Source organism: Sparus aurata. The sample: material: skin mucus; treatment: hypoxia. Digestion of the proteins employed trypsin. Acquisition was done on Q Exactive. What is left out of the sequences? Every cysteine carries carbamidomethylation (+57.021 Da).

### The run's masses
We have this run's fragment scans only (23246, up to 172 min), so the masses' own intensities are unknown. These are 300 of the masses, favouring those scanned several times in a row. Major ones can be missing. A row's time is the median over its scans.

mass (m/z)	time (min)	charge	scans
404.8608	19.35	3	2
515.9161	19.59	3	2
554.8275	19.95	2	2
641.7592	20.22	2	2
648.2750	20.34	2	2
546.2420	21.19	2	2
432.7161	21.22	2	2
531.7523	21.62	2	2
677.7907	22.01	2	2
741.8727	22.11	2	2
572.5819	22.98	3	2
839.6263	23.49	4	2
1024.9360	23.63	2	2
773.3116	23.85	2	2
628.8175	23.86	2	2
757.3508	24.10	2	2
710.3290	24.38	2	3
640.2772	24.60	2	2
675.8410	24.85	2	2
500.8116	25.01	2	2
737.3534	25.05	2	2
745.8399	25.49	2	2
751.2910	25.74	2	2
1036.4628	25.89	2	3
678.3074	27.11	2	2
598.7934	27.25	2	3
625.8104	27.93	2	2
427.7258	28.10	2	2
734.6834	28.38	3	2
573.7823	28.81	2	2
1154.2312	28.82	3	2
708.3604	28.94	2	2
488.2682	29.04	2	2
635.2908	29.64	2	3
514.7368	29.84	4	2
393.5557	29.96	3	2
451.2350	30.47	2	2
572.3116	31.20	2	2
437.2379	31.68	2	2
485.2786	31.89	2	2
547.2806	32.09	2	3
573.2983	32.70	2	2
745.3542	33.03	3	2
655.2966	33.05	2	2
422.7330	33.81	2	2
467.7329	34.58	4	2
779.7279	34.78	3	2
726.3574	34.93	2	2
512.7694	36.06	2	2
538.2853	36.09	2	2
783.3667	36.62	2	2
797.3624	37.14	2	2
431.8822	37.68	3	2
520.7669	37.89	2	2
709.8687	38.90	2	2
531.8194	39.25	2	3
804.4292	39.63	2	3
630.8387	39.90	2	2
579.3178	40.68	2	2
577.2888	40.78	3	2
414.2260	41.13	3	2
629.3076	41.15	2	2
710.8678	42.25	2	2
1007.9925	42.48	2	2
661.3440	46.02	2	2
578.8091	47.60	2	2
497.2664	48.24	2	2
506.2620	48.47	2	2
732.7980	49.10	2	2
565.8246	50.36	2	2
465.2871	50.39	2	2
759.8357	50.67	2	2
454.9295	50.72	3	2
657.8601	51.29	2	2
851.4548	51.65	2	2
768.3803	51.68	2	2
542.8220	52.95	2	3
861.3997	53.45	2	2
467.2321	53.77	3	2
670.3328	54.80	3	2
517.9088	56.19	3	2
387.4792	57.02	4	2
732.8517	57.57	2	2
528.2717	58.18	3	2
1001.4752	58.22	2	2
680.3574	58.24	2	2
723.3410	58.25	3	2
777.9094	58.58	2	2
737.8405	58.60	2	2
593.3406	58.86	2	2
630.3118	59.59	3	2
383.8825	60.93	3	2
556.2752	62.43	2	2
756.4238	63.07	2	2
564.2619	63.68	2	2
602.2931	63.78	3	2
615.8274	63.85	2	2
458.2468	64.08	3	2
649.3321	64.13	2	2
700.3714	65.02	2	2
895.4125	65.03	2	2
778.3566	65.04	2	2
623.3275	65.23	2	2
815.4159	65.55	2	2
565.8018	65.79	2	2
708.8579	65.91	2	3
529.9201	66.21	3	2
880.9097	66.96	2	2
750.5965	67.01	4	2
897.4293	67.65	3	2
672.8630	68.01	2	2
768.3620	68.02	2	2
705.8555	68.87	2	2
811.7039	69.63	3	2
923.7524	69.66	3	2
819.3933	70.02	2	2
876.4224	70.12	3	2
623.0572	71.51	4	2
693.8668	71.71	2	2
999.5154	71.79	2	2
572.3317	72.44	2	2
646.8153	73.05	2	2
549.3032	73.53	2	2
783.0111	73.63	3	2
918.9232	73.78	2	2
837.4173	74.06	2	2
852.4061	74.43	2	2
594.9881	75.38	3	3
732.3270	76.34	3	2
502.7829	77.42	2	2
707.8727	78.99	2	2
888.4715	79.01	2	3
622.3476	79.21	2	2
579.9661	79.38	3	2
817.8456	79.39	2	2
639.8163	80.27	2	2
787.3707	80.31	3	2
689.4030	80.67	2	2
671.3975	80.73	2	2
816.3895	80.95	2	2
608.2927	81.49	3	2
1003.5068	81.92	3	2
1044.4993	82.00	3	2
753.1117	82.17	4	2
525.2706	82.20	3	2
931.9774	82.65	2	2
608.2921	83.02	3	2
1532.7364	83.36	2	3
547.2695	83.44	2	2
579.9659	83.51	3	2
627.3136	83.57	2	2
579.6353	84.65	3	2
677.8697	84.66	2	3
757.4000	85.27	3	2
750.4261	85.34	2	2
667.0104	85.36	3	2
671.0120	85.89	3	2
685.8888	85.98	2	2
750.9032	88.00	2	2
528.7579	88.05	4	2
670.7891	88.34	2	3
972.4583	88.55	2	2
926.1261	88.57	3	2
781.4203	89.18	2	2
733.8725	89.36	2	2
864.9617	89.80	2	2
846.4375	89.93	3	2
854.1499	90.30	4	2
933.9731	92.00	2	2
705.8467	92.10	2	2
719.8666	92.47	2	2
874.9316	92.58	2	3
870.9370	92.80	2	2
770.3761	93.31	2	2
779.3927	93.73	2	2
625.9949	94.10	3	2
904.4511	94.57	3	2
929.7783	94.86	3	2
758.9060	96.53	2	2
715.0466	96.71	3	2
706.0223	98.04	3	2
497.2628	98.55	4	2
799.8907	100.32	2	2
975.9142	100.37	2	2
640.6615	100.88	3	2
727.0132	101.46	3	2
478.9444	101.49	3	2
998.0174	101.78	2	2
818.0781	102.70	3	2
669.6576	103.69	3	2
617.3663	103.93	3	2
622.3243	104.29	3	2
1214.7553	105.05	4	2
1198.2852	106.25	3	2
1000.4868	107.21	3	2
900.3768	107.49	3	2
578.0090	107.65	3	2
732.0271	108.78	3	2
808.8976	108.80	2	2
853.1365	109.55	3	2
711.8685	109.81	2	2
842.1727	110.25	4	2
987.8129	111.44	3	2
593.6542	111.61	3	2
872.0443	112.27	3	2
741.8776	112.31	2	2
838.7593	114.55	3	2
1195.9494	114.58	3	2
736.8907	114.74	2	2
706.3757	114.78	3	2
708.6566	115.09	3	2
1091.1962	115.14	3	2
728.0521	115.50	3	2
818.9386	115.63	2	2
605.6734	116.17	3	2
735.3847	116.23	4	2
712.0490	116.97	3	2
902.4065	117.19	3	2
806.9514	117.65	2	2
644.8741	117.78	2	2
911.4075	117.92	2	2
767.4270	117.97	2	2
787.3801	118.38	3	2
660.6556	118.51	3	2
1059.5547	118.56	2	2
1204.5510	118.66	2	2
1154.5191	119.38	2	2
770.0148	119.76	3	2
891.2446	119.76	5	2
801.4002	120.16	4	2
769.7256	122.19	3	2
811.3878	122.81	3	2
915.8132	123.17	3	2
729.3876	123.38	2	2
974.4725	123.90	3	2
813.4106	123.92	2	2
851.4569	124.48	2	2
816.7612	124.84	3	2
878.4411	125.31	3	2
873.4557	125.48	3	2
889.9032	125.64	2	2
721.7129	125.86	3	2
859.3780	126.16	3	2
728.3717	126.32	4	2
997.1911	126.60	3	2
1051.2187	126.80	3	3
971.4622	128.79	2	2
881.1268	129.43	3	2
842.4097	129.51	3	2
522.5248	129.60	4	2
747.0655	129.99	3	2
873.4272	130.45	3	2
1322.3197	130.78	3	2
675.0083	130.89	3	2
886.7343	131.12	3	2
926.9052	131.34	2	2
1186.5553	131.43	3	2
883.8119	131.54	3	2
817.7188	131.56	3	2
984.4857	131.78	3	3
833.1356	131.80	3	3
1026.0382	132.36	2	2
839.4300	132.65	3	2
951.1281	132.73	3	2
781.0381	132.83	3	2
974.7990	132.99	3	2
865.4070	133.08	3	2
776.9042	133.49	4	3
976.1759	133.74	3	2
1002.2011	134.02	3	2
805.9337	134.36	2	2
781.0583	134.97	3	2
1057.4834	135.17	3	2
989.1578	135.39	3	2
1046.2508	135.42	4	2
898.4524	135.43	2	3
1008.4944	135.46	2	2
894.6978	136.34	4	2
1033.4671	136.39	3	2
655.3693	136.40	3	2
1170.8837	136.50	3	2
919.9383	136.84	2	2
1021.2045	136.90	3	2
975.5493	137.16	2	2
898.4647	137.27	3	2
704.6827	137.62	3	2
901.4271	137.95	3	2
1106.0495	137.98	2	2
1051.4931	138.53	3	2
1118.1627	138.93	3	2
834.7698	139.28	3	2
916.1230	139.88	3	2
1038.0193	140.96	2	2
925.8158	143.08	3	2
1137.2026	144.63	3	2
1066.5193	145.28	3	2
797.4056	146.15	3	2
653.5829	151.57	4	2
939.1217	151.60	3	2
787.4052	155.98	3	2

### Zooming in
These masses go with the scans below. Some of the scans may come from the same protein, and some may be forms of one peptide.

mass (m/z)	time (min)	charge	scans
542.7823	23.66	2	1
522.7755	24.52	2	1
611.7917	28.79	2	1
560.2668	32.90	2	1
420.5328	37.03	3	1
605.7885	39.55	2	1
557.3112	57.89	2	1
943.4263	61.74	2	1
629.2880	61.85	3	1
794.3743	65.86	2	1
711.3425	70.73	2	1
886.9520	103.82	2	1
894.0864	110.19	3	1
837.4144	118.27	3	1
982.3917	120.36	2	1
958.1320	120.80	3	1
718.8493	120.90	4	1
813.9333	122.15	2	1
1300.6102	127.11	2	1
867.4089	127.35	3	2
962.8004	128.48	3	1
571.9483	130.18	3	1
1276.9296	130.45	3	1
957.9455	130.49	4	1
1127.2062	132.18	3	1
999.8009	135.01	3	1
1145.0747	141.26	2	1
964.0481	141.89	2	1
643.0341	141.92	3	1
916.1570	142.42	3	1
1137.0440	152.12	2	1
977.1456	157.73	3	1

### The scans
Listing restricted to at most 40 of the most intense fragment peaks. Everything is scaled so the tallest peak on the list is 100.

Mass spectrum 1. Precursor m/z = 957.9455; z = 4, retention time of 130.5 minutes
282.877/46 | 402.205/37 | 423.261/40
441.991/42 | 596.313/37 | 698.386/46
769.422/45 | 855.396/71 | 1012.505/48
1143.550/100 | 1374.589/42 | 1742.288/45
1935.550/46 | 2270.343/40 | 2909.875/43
Assignment: LVSLSEQNLVDCSRPEGNEGCNGGLMDQAFQYIK [tentative, 60%]; else anything else [tentative, 40%]
Protein: Cathepsin L (CTSL, A0A2R2YUM7), if the peptide is right
Interpreted peaks: 1143.55 y9 | 1012.51 y8 | 698.39 y5 | 769.42 y6 | 423.26 y3

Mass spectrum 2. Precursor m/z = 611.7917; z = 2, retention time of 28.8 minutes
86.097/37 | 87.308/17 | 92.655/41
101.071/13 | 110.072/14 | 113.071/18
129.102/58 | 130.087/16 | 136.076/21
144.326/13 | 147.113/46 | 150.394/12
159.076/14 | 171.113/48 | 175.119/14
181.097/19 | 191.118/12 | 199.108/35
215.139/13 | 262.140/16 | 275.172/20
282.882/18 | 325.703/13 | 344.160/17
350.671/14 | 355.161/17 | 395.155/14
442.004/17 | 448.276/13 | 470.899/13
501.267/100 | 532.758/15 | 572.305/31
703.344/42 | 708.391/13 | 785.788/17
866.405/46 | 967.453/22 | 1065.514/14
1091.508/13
Assignment: GTPTYMAPEQK [firm, 99%]
Protein: Eukaryotic translation initiation factor 2-alpha kinase 2 (A0A671VI25)
Interpreted peaks: 501.27 y4 | 129.10 y1-H2O | 147.11 y1 | 866.41 y7 | 703.34 y6 | 572.31 y5 | 967.45 y8 | 136.08 Imm-Y | 275.17 y2 | 355.16 internal-PEQ | 130.09 y1-NH3 | 532.76 y9²⁺ | 159.08 b2 | 101.07 Imm-Q

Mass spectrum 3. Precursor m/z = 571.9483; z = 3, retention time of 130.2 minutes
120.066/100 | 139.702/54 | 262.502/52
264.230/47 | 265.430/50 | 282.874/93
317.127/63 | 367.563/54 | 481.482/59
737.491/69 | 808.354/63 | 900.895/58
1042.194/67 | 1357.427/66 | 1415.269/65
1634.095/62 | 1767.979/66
Assignment: NMAMLVEQQAHDILT [tentative, 60%]; else anything else [tentative, 40%]
Protein: 26S proteasome non-ATPase regulatory subunit 13 (PSMD13, A0A671WLZ0), if the peptide is right
Interpreted peaks: 120.07 y1 | 317.13 b3

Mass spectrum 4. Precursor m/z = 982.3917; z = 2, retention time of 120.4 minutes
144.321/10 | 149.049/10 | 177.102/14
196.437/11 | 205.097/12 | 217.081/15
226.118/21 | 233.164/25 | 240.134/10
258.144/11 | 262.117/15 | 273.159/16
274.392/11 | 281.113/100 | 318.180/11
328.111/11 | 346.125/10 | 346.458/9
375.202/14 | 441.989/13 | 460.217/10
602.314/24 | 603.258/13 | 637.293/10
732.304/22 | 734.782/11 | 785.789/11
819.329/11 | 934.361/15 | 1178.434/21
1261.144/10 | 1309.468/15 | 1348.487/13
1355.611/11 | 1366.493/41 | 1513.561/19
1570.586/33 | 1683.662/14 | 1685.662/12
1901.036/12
Assignment: KEESEESDEDMGFGLFD [firm, 99%]
Protein: Large ribosomal subunit protein P2 (RPLP2, A0A671YV01)
Interpreted peaks: 281.11 y2 | 1366.49 b12 | 1570.59 b14 | 732.30 b6 | 1178.43 b10 | 1513.56 b13 | 217.08 internal-ES | 1309.47 b11 | 934.36 b8 | 262.12 internal-GFG | 177.10 internal-GF-CO | 1683.66 b15 | 375.20 internal-GFGL | 603.26 b5 | 1348.49 b12-H2O | 205.10 internal-GF | 258.14 b2 | 819.33 b7 | 318.18 internal-FGL | 328.11 internal-EES-H2O | 785.79 b14²⁺ | 346.13 internal-EES | 240.13 b2-H2O | 637.29 y6-H2O

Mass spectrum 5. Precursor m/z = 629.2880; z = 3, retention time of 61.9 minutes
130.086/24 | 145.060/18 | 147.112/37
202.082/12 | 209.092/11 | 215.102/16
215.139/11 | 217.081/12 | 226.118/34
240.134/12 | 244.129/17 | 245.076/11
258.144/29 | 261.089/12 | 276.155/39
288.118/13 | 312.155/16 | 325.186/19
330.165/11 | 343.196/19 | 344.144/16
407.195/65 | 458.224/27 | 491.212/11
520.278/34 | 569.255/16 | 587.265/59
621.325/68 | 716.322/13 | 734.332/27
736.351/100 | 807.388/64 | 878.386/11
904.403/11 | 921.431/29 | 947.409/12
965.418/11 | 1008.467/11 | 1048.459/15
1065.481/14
Assignment: DKVDEFSGSNADTLMEK [firm, 99%]
Protein: Thioredoxin (txnb, A0A671UH17)
Interpreted peaks: 736.35 y6 | 621.33 y5 | 407.20 y3 | 807.39 y7 | 587.27 b5 | 276.16 y2 | 147.11 y1 | 520.28 y4 | 226.12 b2-H2O | 258.14 y2-H2O | 921.43 y8 | 458.22 b4 | 734.33 b6 | 130.09 y1-NH3 | 325.19 b3-H2O | 343.20 b3 | 145.06 internal-SG | 244.13 b2 | 215.10 internal-VD | 312.16 internal-DTL-H2O | 569.26 b5-H2O | 344.14 internal-VDE | 1048.46 y10-NH3 | 1065.48 y10 | 288.12 internal-ADT | 716.32 b6-H2O | 261.09 internal-ME | 202.08 internal-SN | 217.08 internal-DT | 947.41 b9-H2O | 878.39 b8 | 491.21 internal-VDEF | 245.08 internal-DE | 1008.47 y9 | 330.17 internal-DTL | 904.40 y8-NH3 | 965.42 b9 | 215.14 internal-TL

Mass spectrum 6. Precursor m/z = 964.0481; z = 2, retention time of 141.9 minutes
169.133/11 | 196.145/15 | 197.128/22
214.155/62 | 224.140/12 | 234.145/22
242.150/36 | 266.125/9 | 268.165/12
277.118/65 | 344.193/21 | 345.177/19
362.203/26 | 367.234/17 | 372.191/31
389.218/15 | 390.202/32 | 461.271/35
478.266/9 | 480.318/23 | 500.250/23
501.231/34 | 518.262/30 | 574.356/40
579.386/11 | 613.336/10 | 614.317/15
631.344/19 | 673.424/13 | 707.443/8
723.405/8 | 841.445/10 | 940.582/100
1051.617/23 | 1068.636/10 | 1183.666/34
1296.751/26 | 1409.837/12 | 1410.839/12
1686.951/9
Assignment: QIFELLDQPGLVLVQSK [firm, 99%]
Protein: PurE domain-containing protein (PAICS, A0A671TYT7)
Interpreted peaks: 940.58 y9 | 277.12 internal-FE | 214.16 a2 | 574.36 y5 | 242.15 b2 | 461.27 y4 | 501.23 b4-NH3 | 1183.67 y11 | 390.20 internal-IFE | 372.19 b3-NH3 | 518.26 b4 | 362.20 y3 | 1296.75 y12 | 1051.62 y10-NH3 | 500.25 b4-H2O | 480.32 internal-PGLVL | 234.15 y2 | 344.19 y3-H2O | 345.18 y3-NH3 | 631.34 b5 | 367.23 internal-PGLV | 614.32 b5-NH3 | 389.22 b3 | 673.42 y6 | 224.14 b2-H2O | 1410.84 y13 isotope | 268.17 internal-PGL | 1409.84 y13 | 579.39 internal-PGLVLV | 1068.64 y10 | 613.34 b5-H2O | 841.45 b7-H2O

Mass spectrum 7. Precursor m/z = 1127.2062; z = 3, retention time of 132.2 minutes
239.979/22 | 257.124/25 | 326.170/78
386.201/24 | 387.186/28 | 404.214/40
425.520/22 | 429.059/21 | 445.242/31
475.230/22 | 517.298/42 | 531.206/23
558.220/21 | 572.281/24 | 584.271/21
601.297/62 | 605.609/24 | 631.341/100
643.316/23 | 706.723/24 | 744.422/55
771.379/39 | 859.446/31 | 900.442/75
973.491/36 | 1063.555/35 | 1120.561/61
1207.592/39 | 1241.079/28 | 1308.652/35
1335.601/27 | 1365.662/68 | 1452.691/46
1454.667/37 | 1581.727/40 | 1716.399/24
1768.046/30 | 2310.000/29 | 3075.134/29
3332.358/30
Assignment: GLEPIDFQPQAGFAAQGAESGTSFNDINLQEK [good, 90%]
Protein: CXXC motif containing zinc binding protein (CZIB, A0A671UP49)
Interpreted peaks: 631.34 y5 | 326.17 internal-PID | 900.44 b8 | 1365.66 y12 | 601.30 internal-PIDFQ | 1120.56 y9 | 744.42 y6 | 1452.69 y13 | 517.30 y4 | 404.21 y3 | 1581.73 y14 | 1207.59 y10 | 973.49 y8 | 1308.65 y11 | 859.45 y7 | 387.19 y3-NH3 | 257.12 internal-QAG | 572.28 internal-PQAGFA | 386.20 y3-H2O

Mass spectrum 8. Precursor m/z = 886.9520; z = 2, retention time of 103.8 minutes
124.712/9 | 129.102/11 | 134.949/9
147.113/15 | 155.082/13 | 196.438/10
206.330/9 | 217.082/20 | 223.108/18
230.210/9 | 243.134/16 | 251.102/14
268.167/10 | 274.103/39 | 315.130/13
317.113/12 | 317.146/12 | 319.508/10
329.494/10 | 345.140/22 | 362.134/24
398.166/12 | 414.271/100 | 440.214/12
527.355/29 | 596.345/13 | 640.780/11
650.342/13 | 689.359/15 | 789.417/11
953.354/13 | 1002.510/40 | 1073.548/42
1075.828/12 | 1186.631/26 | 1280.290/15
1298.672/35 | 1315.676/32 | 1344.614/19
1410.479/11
Assignment: SEGALELADSSADLPGLK [firm, 99%]
Protein: tRNA (cytosine(34)-C(5))-methyltransferase (NSUN2, A0A671UYM9)
Interpreted peaks: 414.27 y4 | 1073.55 y11 | 1002.51 y10 | 274.10 b3 | 1315.68 y13 | 527.36 y5 | 1186.63 y12 | 345.14 b4 | 217.08 b2 | 243.13 internal-LE | 147.11 y1 | 155.08 internal-PG | 440.21 b5-H2O | 317.15 a4 | 129.10 y1-H2O | 268.17 internal-LPG

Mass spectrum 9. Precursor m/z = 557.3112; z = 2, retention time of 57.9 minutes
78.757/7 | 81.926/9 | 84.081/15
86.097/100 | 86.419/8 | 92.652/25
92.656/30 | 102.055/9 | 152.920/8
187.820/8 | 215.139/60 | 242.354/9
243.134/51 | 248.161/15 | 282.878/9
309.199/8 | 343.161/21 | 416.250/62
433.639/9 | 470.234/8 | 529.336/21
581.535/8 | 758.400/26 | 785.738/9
Assignment: LEINDLPATK [firm, 99%]
Protein: 26S proteasome non-ATPase regulatory subunit 13 (PSMD13, A0A671WLZ0)
Interpreted peaks: 86.10 Imm-L/I | 416.25 y4 | 215.14 a2 | 243.13 b2 | 758.40 y7 | 343.16 internal-IND | 529.34 y5 | 248.16 y2 | 84.08 Imm-K-NH3 | 102.06 Imm-E

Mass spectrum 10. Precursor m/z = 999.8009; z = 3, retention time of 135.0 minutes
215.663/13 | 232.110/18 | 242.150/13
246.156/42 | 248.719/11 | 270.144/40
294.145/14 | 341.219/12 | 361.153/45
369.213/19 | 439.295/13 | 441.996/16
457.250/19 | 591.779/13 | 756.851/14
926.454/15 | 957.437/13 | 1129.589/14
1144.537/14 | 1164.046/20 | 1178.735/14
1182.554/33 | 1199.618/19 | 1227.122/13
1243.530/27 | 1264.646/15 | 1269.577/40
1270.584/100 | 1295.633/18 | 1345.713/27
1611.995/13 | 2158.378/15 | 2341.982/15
Assignment: SLCVPDDLMDRGLDDLPQSFYAQDAR [good, 90%]
Protein: Zgc:152891 (zgc:152891, A0A671UZ76)
Interpreted peaks: 361.15 b3 | 246.16 y2 | 1269.58 y22²⁺ | 1182.55 y10 | 1295.63 y11 | 926.45 y16²⁺ | 591.78 y10²⁺ | 957.44 y8

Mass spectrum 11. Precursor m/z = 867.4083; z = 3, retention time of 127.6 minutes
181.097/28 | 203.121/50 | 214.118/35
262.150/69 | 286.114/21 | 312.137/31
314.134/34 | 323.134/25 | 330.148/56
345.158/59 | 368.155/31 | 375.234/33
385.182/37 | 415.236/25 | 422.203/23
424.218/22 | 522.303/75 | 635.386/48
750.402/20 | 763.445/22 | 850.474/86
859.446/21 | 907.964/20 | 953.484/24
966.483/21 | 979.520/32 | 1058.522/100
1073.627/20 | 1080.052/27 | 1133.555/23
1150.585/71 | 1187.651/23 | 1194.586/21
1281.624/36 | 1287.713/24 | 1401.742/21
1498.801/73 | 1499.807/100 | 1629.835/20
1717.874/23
Assignment: MVNISEQFGPTDMGNESQIFISR [good, 90%]
Protein: Rab GDP dissociation inhibitor (GDI2, A0A671WSN2)
Interpreted peaks: 850.47 y7 | 522.30 y4 | 1150.59 y10 | 262.15 y2 | 345.16 b3 | 203.12 a2 | 635.39 y5 | 1281.62 y11 | 314.13 internal-PTD | 375.23 y3 | 979.52 y8 | 1133.56 y10-NH3 | 763.45 y6

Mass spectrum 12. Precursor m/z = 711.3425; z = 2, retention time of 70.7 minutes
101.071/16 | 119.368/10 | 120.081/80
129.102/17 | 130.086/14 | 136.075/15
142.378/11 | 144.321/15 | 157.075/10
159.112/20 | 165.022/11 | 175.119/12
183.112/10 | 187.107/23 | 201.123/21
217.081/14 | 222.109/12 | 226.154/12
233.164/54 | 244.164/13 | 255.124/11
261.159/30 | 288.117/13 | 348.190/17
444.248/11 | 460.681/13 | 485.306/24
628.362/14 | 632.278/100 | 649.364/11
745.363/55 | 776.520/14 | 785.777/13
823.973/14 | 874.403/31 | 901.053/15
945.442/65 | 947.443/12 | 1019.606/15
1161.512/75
Assignment: FLSEAELPECAR [firm, 99%]
Protein: DNA-damage inducible protein 2 (DDI2, A0A671WG76)
Interpreted peaks: 632.28 y5 | 120.08 Imm-F | 1161.51 y10 | 945.44 y8 | 745.36 y6 | 233.16 a2 | 874.40 y7 | 261.16 b2 | 201.12 internal-LS | 348.19 b3 | 217.08 internal-SE | 288.12 internal-SEA | 175.12 y1 | 183.11 internal-LS-H2O

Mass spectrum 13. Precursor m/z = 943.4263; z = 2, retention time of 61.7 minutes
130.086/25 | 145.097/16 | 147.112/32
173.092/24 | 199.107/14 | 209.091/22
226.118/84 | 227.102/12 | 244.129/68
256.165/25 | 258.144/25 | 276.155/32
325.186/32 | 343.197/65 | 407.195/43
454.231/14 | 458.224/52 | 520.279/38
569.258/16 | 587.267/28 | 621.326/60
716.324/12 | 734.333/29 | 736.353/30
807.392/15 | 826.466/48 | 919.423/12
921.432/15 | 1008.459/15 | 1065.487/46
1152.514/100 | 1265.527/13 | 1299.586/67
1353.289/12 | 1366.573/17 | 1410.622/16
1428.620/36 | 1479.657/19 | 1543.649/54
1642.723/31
Same neutral mass as scan 5, in a different charge state and at about the same time. Shared peaks include scan 5's y3, y4, y5, y6, y7, y8, y9 and y10.
Assignment: DKVDEFSGSNADTLMEK [firm, 99%]
Protein: Thioredoxin (txnb, A0A671UH17)
Interpreted peaks: 1152.51 y11 | 226.12 b2-H2O | 244.13 b2 | 1299.59 y12 | 343.20 b3 | 621.33 y5 | 1543.65 y14 | 458.22 b4 | 1065.49 y10 | 407.20 y3 | 520.28 y4 | 1428.62 y13 | 276.16 y2 | 325.19 b3-H2O | 147.11 y1 | 1642.72 y15 | 736.35 y6 | 734.33 b6 | 587.27 b5 | 258.14 y2-H2O | 130.09 y1-NH3 | 1479.66 b14 | 1366.57 b13 | 1410.62 y13-H2O | 569.26 b5-H2O | 921.43 y8 | 807.39 y7 | 1008.46 y9 | 1265.53 b12 | 227.10 b2-NH3 | 716.32 b6-H2O

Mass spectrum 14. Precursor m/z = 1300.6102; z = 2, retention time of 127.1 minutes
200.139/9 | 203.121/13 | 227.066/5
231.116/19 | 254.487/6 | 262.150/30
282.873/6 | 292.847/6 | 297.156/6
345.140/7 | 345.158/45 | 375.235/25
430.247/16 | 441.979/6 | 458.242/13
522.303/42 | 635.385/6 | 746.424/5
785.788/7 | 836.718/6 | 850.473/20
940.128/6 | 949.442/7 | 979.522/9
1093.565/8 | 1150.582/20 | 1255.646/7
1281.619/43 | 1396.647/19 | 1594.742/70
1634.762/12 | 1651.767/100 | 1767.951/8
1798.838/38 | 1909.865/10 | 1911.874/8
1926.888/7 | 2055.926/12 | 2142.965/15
Same neutral mass as scan 11, in a different charge state. Recurring here: that scan's y2, y3, y4, y5, y7, y8, y10 and y11.
Assignment: MVNISEQFGPTDMGNESQIFISR [firm, 99%]
Protein: Rab GDP dissociation inhibitor (GDI2, A0A671WSN2)
Interpreted peaks: 1651.77 y15 | 1594.74 y14 | 345.16 b3 | 1281.62 y11 | 522.30 y4 | 1798.84 y16 | 262.15 y2 | 375.24 y3 | 1150.58 y10 | 850.47 y7 | 231.12 b2 | 1396.65 y12 | 430.25 a4 | 2142.97 y19 | 458.24 b4 | 203.12 a2 | 2055.93 y18 | 1909.87 y17-NH3 | 979.52 y8 | 1093.57 y9 | 345.14 internal-SEQ | 1926.89 y17 | 949.44 b8 | 635.39 y5 | 746.42 y6-NH3

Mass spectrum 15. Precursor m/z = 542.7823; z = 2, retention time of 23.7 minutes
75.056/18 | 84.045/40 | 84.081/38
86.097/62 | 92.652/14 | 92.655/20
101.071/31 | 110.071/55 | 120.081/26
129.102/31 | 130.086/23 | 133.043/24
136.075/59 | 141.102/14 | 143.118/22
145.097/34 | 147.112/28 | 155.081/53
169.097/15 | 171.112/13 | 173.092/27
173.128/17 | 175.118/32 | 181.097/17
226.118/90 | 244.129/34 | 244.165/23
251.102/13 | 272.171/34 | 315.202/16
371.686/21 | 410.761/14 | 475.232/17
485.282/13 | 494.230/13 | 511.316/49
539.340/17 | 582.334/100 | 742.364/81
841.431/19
Assignment: ATAVCPVGGPR [firm, 99%]
Protein: Si:ch73-132f6.5 (lratb.1, A0A671UIY8)
Interpreted peaks: 582.33 y6 | 226.12 b3-H2O | 742.36 y7 | 155.08 b2-H2O | 272.17 y2 | 244.13 b3 | 145.10 a2 | 175.12 y1 | 173.09 b2 | 133.04 Imm-C(cam) | 143.12 internal-AV-CO | 371.69 y7²⁺ | 841.43 y8 | 171.11 internal-AV | 485.28 y5

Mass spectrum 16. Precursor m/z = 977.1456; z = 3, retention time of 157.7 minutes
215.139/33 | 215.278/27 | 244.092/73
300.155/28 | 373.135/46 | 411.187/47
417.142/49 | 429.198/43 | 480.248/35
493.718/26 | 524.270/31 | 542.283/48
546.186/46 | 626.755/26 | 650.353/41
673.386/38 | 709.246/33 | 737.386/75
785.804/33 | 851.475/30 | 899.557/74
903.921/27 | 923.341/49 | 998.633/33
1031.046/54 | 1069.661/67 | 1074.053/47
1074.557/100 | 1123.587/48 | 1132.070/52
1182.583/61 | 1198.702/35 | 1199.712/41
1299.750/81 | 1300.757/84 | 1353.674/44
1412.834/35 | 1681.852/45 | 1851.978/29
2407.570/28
Assignment: (ac)-MNEEYDVIVLGTGLTECILSGIM(ox)SVK [good, 90%]
Protein: Rab GDP dissociation inhibitor (GDI2, A0A671WSN2)
Interpreted peaks: 737.39 y7 | 899.56 y9-CH4SO | 923.34 b7 | 417.14 b3 | 1123.59 y10 | 373.14 internal-NEE | 546.19 b4 | 1681.85 y16 | 1353.67 y12 | 650.35 y6 | 673.39 y7-CH4SO | 480.25 y4 | 709.25 b5

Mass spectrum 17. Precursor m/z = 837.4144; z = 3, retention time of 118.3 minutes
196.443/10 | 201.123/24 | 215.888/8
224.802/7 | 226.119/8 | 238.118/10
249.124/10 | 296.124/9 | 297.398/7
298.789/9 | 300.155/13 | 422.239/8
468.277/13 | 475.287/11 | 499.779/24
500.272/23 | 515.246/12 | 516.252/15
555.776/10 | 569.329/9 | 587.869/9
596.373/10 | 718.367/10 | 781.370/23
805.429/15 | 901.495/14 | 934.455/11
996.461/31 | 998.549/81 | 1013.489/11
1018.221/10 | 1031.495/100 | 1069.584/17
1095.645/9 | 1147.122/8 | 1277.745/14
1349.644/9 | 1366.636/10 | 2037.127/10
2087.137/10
Assignment: DPQPTELSQLADALPSEQDTQVK [good, 90%]
Protein: Vitellogenin domain-containing protein (apobb.1, A0A671W5I3)
Interpreted peaks: 1031.50 y9 | 996.46 b9 | 781.37 b7 | 516.25 y9²⁺ | 300.16 internal-LAD | 1013.49 y9-H2O | 475.29 y4 | 934.46 y8 | 718.37 y6 | 1366.64 b13

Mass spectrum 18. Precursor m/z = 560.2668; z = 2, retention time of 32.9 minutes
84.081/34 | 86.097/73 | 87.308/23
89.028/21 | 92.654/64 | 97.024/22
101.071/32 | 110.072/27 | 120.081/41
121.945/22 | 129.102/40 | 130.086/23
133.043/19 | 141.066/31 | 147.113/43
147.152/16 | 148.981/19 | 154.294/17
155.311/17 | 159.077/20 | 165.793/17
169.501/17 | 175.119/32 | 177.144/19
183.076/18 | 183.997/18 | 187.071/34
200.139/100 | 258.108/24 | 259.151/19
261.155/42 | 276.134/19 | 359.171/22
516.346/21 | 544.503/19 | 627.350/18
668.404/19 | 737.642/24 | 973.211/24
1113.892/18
Assignment: unidentified

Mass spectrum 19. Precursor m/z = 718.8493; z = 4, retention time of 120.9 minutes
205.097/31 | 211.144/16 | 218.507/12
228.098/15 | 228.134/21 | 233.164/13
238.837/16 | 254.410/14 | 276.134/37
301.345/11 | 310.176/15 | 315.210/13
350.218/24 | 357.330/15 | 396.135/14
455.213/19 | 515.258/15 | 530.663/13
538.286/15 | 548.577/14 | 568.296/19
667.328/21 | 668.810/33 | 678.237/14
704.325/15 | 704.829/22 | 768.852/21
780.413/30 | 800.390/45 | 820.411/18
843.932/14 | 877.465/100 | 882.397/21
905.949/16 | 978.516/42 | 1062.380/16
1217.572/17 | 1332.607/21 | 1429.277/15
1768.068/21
Assignment: VLHMDRNSYYGAESASITPLEDLYK [good, 90%]
Protein: Rab GDP dissociation inhibitor (GDI2, A0A671WSN2)
Interpreted peaks: 877.47 y7 | 978.52 y8 | 668.81 b11²⁺ | 780.41 y6 | 350.22 b3 | 704.83 b12²⁺ isotope | 768.85 b13²⁺ | 667.33 y5 | 882.40 b16-H2O²⁺ | 568.30 internal-PLEDL | 455.21 internal-PLED | 704.33 b12²⁺ | 538.29 y4 | 310.18 y2
Probably mixed in: FGAVFLWDSGSSVGDLSGHSK, 3+, precursor 718.35. Ions: 205.10 b2 | 276.13 b3 | 515.26 y5 | 800.39 y8 | 1217.57 y13 | 1332.61 y14

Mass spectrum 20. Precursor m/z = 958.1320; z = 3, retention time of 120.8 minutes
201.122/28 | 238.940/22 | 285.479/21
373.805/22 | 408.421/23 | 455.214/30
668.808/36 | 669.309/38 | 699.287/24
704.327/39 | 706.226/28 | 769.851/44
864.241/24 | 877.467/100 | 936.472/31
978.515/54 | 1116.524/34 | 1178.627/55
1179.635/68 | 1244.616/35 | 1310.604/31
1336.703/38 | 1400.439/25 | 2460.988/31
Same neutral mass as scan 19, at another charge and at about the same time. Shared peaks include scan 19's b11²⁺, b12²⁺, y7 and y8.
Assignment: VLHMDRNSYYGAESASITPLEDLYK [good, 90%]
Protein: Rab GDP dissociation inhibitor (GDI2, A0A671WSN2)
Interpreted peaks: 877.47 y7 | 1179.64 y10 isotope | 1178.63 y10 | 978.52 y8 | 704.33 b12²⁺ | 1336.70 y12 | 669.31 b11²⁺ isotope | 668.81 b11²⁺ | 1116.52 b9 | 455.21 internal-PLED | 201.12 internal-SI

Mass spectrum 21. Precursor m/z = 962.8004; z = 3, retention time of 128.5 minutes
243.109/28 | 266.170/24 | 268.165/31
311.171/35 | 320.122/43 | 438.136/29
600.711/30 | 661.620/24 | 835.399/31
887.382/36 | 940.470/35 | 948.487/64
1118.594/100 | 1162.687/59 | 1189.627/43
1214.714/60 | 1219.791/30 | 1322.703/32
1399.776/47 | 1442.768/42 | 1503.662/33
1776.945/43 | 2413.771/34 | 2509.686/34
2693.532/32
Assignment: TPATTWNDPTEETGPVAGILDTETLEK [tentative, 60%]; else anything else [tentative, 40%]
Protein: Plectin (pleca, A0A671YRC3), if the peptide is right
Interpreted peaks: 1118.59 y10 | 948.49 y8 | 1189.63 y11 | 1442.77 y14 | 887.38 b8 | 268.17 internal-PVA | 835.40 y7

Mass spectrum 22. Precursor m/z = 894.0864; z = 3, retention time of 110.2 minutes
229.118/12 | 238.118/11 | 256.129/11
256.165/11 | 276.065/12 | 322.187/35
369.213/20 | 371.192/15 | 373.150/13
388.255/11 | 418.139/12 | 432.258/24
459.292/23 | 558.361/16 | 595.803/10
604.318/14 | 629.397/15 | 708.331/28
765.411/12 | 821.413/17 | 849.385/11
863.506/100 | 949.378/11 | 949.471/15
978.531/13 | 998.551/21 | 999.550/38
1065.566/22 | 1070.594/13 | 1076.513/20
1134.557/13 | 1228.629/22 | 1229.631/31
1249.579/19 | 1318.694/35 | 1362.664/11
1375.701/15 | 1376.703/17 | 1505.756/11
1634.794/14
Assignment: AALDCSTSQLEEFYSDPHAVAGALK [good, 90%]
Protein: Rho GTPase-activating protein 17 (arhgap17b, A0A671YHQ2)
Interpreted peaks: 863.51 y9 | 1229.63 y12 isotope | 432.26 y9²⁺ | 459.29 y5 | 1065.57 y11 | 1228.63 y12 | 1376.70 y13 isotope | 558.36 y6 | 1375.70 y13 | 629.40 y7 | 371.19 b4 | 978.53 y10 | 388.26 y4 | 256.17 b3

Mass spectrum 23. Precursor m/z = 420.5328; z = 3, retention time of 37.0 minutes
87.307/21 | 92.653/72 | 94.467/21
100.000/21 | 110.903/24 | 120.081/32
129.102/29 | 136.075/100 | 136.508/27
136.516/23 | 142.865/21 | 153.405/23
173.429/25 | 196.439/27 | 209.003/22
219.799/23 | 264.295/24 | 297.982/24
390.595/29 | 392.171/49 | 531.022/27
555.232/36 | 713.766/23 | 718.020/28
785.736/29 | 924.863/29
Assignment: KYNESFVGCR [tentative, 60%]; else anything else [tentative, 40%]
Protein: Shugoshin C-terminal domain-containing protein (sgo1, A0A671V325), if the peptide is right
Interpreted peaks: 136.08 Imm-Y | 392.17 y3 | 120.08 Imm-F

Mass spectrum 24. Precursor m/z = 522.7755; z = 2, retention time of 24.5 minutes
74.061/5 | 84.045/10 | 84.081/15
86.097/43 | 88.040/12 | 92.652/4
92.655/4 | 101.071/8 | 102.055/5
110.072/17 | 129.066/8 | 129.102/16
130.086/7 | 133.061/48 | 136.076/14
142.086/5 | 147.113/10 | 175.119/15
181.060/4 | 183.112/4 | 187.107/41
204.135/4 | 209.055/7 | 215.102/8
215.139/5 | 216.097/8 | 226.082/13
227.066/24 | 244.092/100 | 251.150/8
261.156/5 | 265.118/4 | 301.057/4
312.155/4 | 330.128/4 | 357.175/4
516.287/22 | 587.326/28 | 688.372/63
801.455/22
Assignment: DQITAGNAVR [firm, 99%]
Protein: PurE domain-containing protein (PAICS, A0A671TYT7)
Interpreted peaks: 244.09 b2 | 688.37 y7 | 86.10 Imm-L/I | 587.33 y6 | 227.07 b2-NH3 | 516.29 y5 | 801.46 y8 | 175.12 y1 | 226.08 b2-H2O | 88.04 a1 | 84.05 Imm-Q-NH3 | 101.07 Imm-Q | 129.07 internal-AG | 216.10 a2 | 74.06 Imm-T | 215.14 internal-IT | 357.18 b3

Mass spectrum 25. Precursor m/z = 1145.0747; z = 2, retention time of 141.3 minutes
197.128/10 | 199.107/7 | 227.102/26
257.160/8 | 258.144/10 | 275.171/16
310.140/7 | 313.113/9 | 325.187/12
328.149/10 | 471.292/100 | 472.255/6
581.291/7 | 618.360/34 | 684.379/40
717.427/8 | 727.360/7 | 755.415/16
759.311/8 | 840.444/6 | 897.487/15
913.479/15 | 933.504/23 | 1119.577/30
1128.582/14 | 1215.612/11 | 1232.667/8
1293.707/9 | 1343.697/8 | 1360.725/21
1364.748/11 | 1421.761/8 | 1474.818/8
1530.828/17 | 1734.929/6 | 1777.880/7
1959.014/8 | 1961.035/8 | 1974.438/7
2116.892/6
Assignment: GGSEPETTGIQLWSEVFPVQK [firm, 99%]
Protein: Atlastin 3 (ATL3, A0A671UIP9)
Interpreted peaks: 471.29 y4 | 618.36 y5 | 1119.58 y9 | 227.10 internal-EP | 933.50 y8 | 1360.73 y11 | 1530.83 y13 | 275.17 y2 | 325.19 internal-PVQ | 197.13 internal-PV | 258.14 y2-NH3 | 328.15 internal-PET | 313.11 b4-H2O | 1343.70 y11-NH3 | 759.31 b8 | 1232.67 y10 | 1959.01 y17 | 717.43 y6 | 257.16 y2-H2O | 199.11 internal-EP-CO | 310.14 internal-PET-H2O | 472.26 internal-FPVQ

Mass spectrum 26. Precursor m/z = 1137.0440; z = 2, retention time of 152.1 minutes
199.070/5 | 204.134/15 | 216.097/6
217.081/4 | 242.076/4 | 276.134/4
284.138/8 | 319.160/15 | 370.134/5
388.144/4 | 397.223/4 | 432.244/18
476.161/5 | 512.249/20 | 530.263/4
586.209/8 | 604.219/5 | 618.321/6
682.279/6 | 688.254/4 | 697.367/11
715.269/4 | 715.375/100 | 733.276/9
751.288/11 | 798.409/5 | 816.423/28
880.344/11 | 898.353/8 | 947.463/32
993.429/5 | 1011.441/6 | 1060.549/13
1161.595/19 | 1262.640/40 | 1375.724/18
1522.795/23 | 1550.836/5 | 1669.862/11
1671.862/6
Assignment: DTN(deam)GSQFFITTIMTPWLDGK [speculative, 35%]; else DTNGSQ(deam)FFITTIMTPWLDGK [speculative, 5%]; else anything else [tentative, 60%]
Protein: Peptidyl-prolyl cis-trans isomerase (PPIB, A0A671WUB1), if the peptide is right
Interpreted peaks, assuming the first: 715.38 y6 | 1262.64 y11 | 947.46 y8 | 816.42 y7 | 1522.80 y13 | 512.25 internal-PWLD | 1161.60 y10 | 432.24 y4 | 1375.72 y12 | 204.13 y2 | 319.16 y3 | 1060.55 y9 | 697.37 y6-H2O | 880.34 b8-H2O | 1669.86 y14 | 751.29 b7 | 733.28 b7-H2O | 898.35 b8 | 586.21 b6-H2O | 284.14 internal-PW | 618.32 y5 | 1011.44 b9 | 216.10 internal-SQ | 604.22 b6 | 993.43 b9-H2O | 798.41 y7-H2O | 476.16 b5 | 199.07 b2-H2O | 388.14 internal-N(deam)GSQ | 276.13 internal-QF | 397.22 internal-PWL | 217.08 b2

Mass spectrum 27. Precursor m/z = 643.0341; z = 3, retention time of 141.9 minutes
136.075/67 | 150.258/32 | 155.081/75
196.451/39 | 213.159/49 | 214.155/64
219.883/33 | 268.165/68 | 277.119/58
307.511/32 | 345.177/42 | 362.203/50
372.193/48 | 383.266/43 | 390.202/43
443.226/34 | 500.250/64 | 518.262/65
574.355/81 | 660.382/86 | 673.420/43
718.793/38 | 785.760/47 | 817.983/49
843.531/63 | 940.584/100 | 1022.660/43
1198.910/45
The same neutral mass as scan 6, at another charge and at about the same time. Shared peaks include scan 6's b4, y3, y5, y6 and y9.
Assignment: QIFELLDQPGLVLVQSK [good, 90%]
Protein: PurE domain-containing protein (PAICS, A0A671TYT7)
Interpreted peaks: 940.58 y9 | 574.36 y5 | 155.08 internal-PG | 268.17 internal-PGL | 518.26 b4 | 214.16 a2 | 500.25 b4-H2O | 843.53 y8 | 277.12 internal-FE | 362.20 y3 | 213.16 internal-LV | 372.19 b3-NH3 | 390.20 internal-IFE | 383.27 internal-GLVL | 673.42 y6 | 345.18 y3-NH3

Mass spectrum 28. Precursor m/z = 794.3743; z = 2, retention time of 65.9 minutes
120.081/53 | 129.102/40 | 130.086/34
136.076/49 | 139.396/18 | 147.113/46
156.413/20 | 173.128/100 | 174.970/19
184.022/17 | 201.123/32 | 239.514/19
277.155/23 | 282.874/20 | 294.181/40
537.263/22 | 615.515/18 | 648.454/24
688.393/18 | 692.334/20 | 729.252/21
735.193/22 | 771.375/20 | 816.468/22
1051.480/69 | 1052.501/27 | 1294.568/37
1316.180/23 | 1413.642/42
Assignment: SIYGDRFPDENFK [firm, 99%]
Protein: Peptidyl-prolyl cis-trans isomerase (PPIB, A0A671WUB1)
Interpreted peaks: 173.13 a2 | 1051.48 b9 | 120.08 Imm-F | 136.08 Imm-Y | 147.11 y1 | 294.18 y2 | 129.10 y1-H2O | 1294.57 b11 | 130.09 y1-NH3 | 201.12 b2 | 277.16 y2-NH3 | 537.26 y4 | 692.33 b6

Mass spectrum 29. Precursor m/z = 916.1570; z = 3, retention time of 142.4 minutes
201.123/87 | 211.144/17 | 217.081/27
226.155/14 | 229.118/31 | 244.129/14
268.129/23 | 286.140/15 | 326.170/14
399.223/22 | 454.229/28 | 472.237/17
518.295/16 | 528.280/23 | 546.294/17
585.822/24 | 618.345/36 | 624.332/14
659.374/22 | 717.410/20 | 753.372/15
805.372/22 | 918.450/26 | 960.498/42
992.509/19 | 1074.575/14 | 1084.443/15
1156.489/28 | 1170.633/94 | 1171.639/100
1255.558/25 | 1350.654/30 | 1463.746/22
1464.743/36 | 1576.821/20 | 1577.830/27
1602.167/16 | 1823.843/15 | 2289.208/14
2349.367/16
Assignment: SPTLFIFGEKDDIIPLDQVSALEAK [good, 90%]
Protein: Carboxymethylenebutenolidase homolog (CMBL, A0A671XEN8)
Interpreted peaks: 1171.64 y11 isotope | 1170.63 y11 | 201.12 y2-NH3 | 960.50 y9 | 618.35 y6 | 1464.74 b13 isotope | 229.12 internal-DI | 1350.65 b12 | 454.23 internal-PLDQ | 1577.83 b14 isotope | 585.82 y11²⁺ | 528.28 b5-H2O | 268.13 b3-H2O | 659.37 b6 | 399.22 b4 | 1463.75 b13 | 717.41 y7 | 1576.82 b14 | 992.51 b9 | 211.14 internal-IP | 546.29 b5 | 472.24 y9-NH3²⁺ | 518.30 a5 | 286.14 b3 | 244.13 internal-KD | 326.17 internal-PLD

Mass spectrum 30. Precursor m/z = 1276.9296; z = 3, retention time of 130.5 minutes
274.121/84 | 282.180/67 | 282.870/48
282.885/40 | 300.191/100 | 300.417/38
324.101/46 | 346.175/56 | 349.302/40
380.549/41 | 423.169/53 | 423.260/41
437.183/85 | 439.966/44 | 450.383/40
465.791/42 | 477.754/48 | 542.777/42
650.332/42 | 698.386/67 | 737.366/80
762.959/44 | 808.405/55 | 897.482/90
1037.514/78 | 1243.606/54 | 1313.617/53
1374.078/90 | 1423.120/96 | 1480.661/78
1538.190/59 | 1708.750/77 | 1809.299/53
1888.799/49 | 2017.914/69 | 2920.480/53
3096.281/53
Assignment: LVSLSEQNLVDCSRPEGNEGCNGGLMDQAFQYIK [tentative, 60%]; else anything else [tentative, 40%]
Protein: Cathepsin L (CTSL, A0A2R2YUM7), if the peptide is right
Interpreted peaks: 300.19 b3 | 1423.12 y25²⁺ | 897.48 y7 | 1708.75 y30²⁺ | 282.18 b3-H2O | 698.39 y5 | 423.26 y3

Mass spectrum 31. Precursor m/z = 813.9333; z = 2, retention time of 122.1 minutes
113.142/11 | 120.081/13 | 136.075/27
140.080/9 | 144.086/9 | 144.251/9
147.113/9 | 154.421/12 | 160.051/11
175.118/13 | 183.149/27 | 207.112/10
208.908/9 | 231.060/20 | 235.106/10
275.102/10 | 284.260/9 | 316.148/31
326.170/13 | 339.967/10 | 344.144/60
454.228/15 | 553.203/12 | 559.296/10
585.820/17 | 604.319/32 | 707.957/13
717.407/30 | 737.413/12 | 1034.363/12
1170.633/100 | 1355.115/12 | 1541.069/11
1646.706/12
Against scan 29, this peptide measures about 1119.60 Da lighter. The peaks in common include that scan's y7, y11 and y11²⁺. Moved by the same mass: that scan's b12 to 231.06 (b2 here), b13 to 344.14 (b3 here).
Assignment: DDIIPLDQVSALEAK [good, 90%]
Protein: Carboxymethylenebutenolidase homolog (CMBL, A0A671XEN8)
Interpreted peaks: 1170.63 y11 | 344.14 b3 | 316.15 a3 | 717.41 y7 | 231.06 b2 | 585.82 y11²⁺ | 454.23 internal-PLDQ | 326.17 internal-PLD | 147.11 y1

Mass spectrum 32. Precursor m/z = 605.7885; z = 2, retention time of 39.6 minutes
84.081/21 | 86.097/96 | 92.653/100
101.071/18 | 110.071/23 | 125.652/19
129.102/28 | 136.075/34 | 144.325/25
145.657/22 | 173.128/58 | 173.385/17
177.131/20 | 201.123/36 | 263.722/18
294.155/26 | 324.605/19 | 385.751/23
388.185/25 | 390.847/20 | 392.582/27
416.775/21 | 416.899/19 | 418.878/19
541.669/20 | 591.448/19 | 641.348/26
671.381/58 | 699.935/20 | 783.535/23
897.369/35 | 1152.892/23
Assignment: SLINSEDYNR [tentative, 60%]; else anything else [tentative, 40%]
Protein: a variant or close relative of NACHT, LRR and PYD domains-containing protein 5-like (LOC115590254, A0A671TP04), if the peptide is right
Interpreted peaks: 86.10 Imm-L/I | 173.13 a2 | 201.12 b2 | 897.37 y7 | 136.08 Imm-Y

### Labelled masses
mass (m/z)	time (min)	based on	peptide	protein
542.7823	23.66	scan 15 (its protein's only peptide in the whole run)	ATAVCPVGGPR	lratb.1 (rests on one peptide)
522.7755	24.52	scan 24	DQITAGNAVR	PAICS
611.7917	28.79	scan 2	GTPTYMAPEQK	Eukaryotic translation initiation factor 2-alpha kinase 2 (A0A671VI25)
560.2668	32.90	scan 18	unlabelled	-
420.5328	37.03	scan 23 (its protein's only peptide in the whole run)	KYNESFVGCR (uncertain)	sgo1, if the peptide is right (rests on one peptide)
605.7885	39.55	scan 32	SLINSEDYNR (uncertain)	a variant or close relative of NACHT, LRR and PYD domains-containing protein 5-like (A0A671TP04), if the peptide is right
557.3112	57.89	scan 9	LEINDLPATK	PSMD13
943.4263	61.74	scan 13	DKVDEFSGSNADTLMEK	txnb
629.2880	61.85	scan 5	DKVDEFSGSNADTLMEK	txnb
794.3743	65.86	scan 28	SIYGDRFPDENFK	PPIB
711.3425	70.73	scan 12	FLSEAELPECAR	DDI2
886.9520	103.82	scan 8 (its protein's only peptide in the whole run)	SEGALELADSSADLPGLK	NSUN2 (rests on one peptide)
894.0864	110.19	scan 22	AALDCSTSQLEEFYSDPHAVAGALK	arhgap17b
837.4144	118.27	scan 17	DPQPTELSQLADALPSEQDTQVK	apobb.1
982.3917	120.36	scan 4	KEESEESDEDMGFGLFD	RPLP2
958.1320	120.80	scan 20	VLHMDRNSYYGAESASITPLEDLYK	GDI2
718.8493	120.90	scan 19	VLHMDRNSYYGAESASITPLEDLYK	GDI2
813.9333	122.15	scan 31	DDIIPLDQVSALEAK	CMBL
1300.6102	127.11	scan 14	MVNISEQFGPTDMGNESQIFISR	GDI2
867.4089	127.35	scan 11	MVNISEQFGPTDMGNESQIFISR	GDI2
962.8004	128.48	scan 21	TPATTWNDPTEETGPVAGILDTETLEK (uncertain)	pleca, if the peptide is right
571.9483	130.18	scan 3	NMAMLVEQQAHDILT (uncertain)	PSMD13, if the peptide is right
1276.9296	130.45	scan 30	LVSLSEQNLVDCSRPEGNEGCNGGLMDQAFQYIK (uncertain)	CTSL, if the peptide is right
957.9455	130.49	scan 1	LVSLSEQNLVDCSRPEGNEGCNGGLMDQAFQYIK (uncertain)	CTSL, if the peptide is right
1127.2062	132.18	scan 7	GLEPIDFQPQAGFAAQGAESGTSFNDINLQEK	CZIB
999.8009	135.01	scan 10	SLCVPDDLMDRGLDDLPQSFYAQDAR	Zgc:152891 (A0A671UZ76)
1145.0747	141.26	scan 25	GGSEPETTGIQLWSEVFPVQK	ATL3
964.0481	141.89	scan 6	QIFELLDQPGLVLVQSK	PAICS
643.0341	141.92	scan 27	QIFELLDQPGLVLVQSK	PAICS
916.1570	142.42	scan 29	SPTLFIFGEKDDIIPLDQVSALEAK	CMBL
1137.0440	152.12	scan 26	DTN(deam)GSQFFITTIMTPWLDGK (only a guess)	PPIB, if the peptide is right
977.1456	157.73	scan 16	(ac)-MNEEYDVIVLGTGLTECILSGIM(ox)SVK	GDI2

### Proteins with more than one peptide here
- Scans 6, 24 and 27: 2 peptides of PurE domain-containing protein (PAICS, A0A671TYT7). These scans cover residues 634-660 of its 1039 residues.
- Scans 11, 14, 16, 19 and 20: 3 peptides of Rab GDP dissociation inhibitor (GDI2, A0A671WSN2). These scans cover residues 1-26, 30-54 and 380-402 of its 446 residues.
- Scans 29 and 31: 2 peptides of Carboxymethylenebutenolidase homolog (CMBL, A0A671XEN8). These scans cover residues 169-193 of its 245 residues.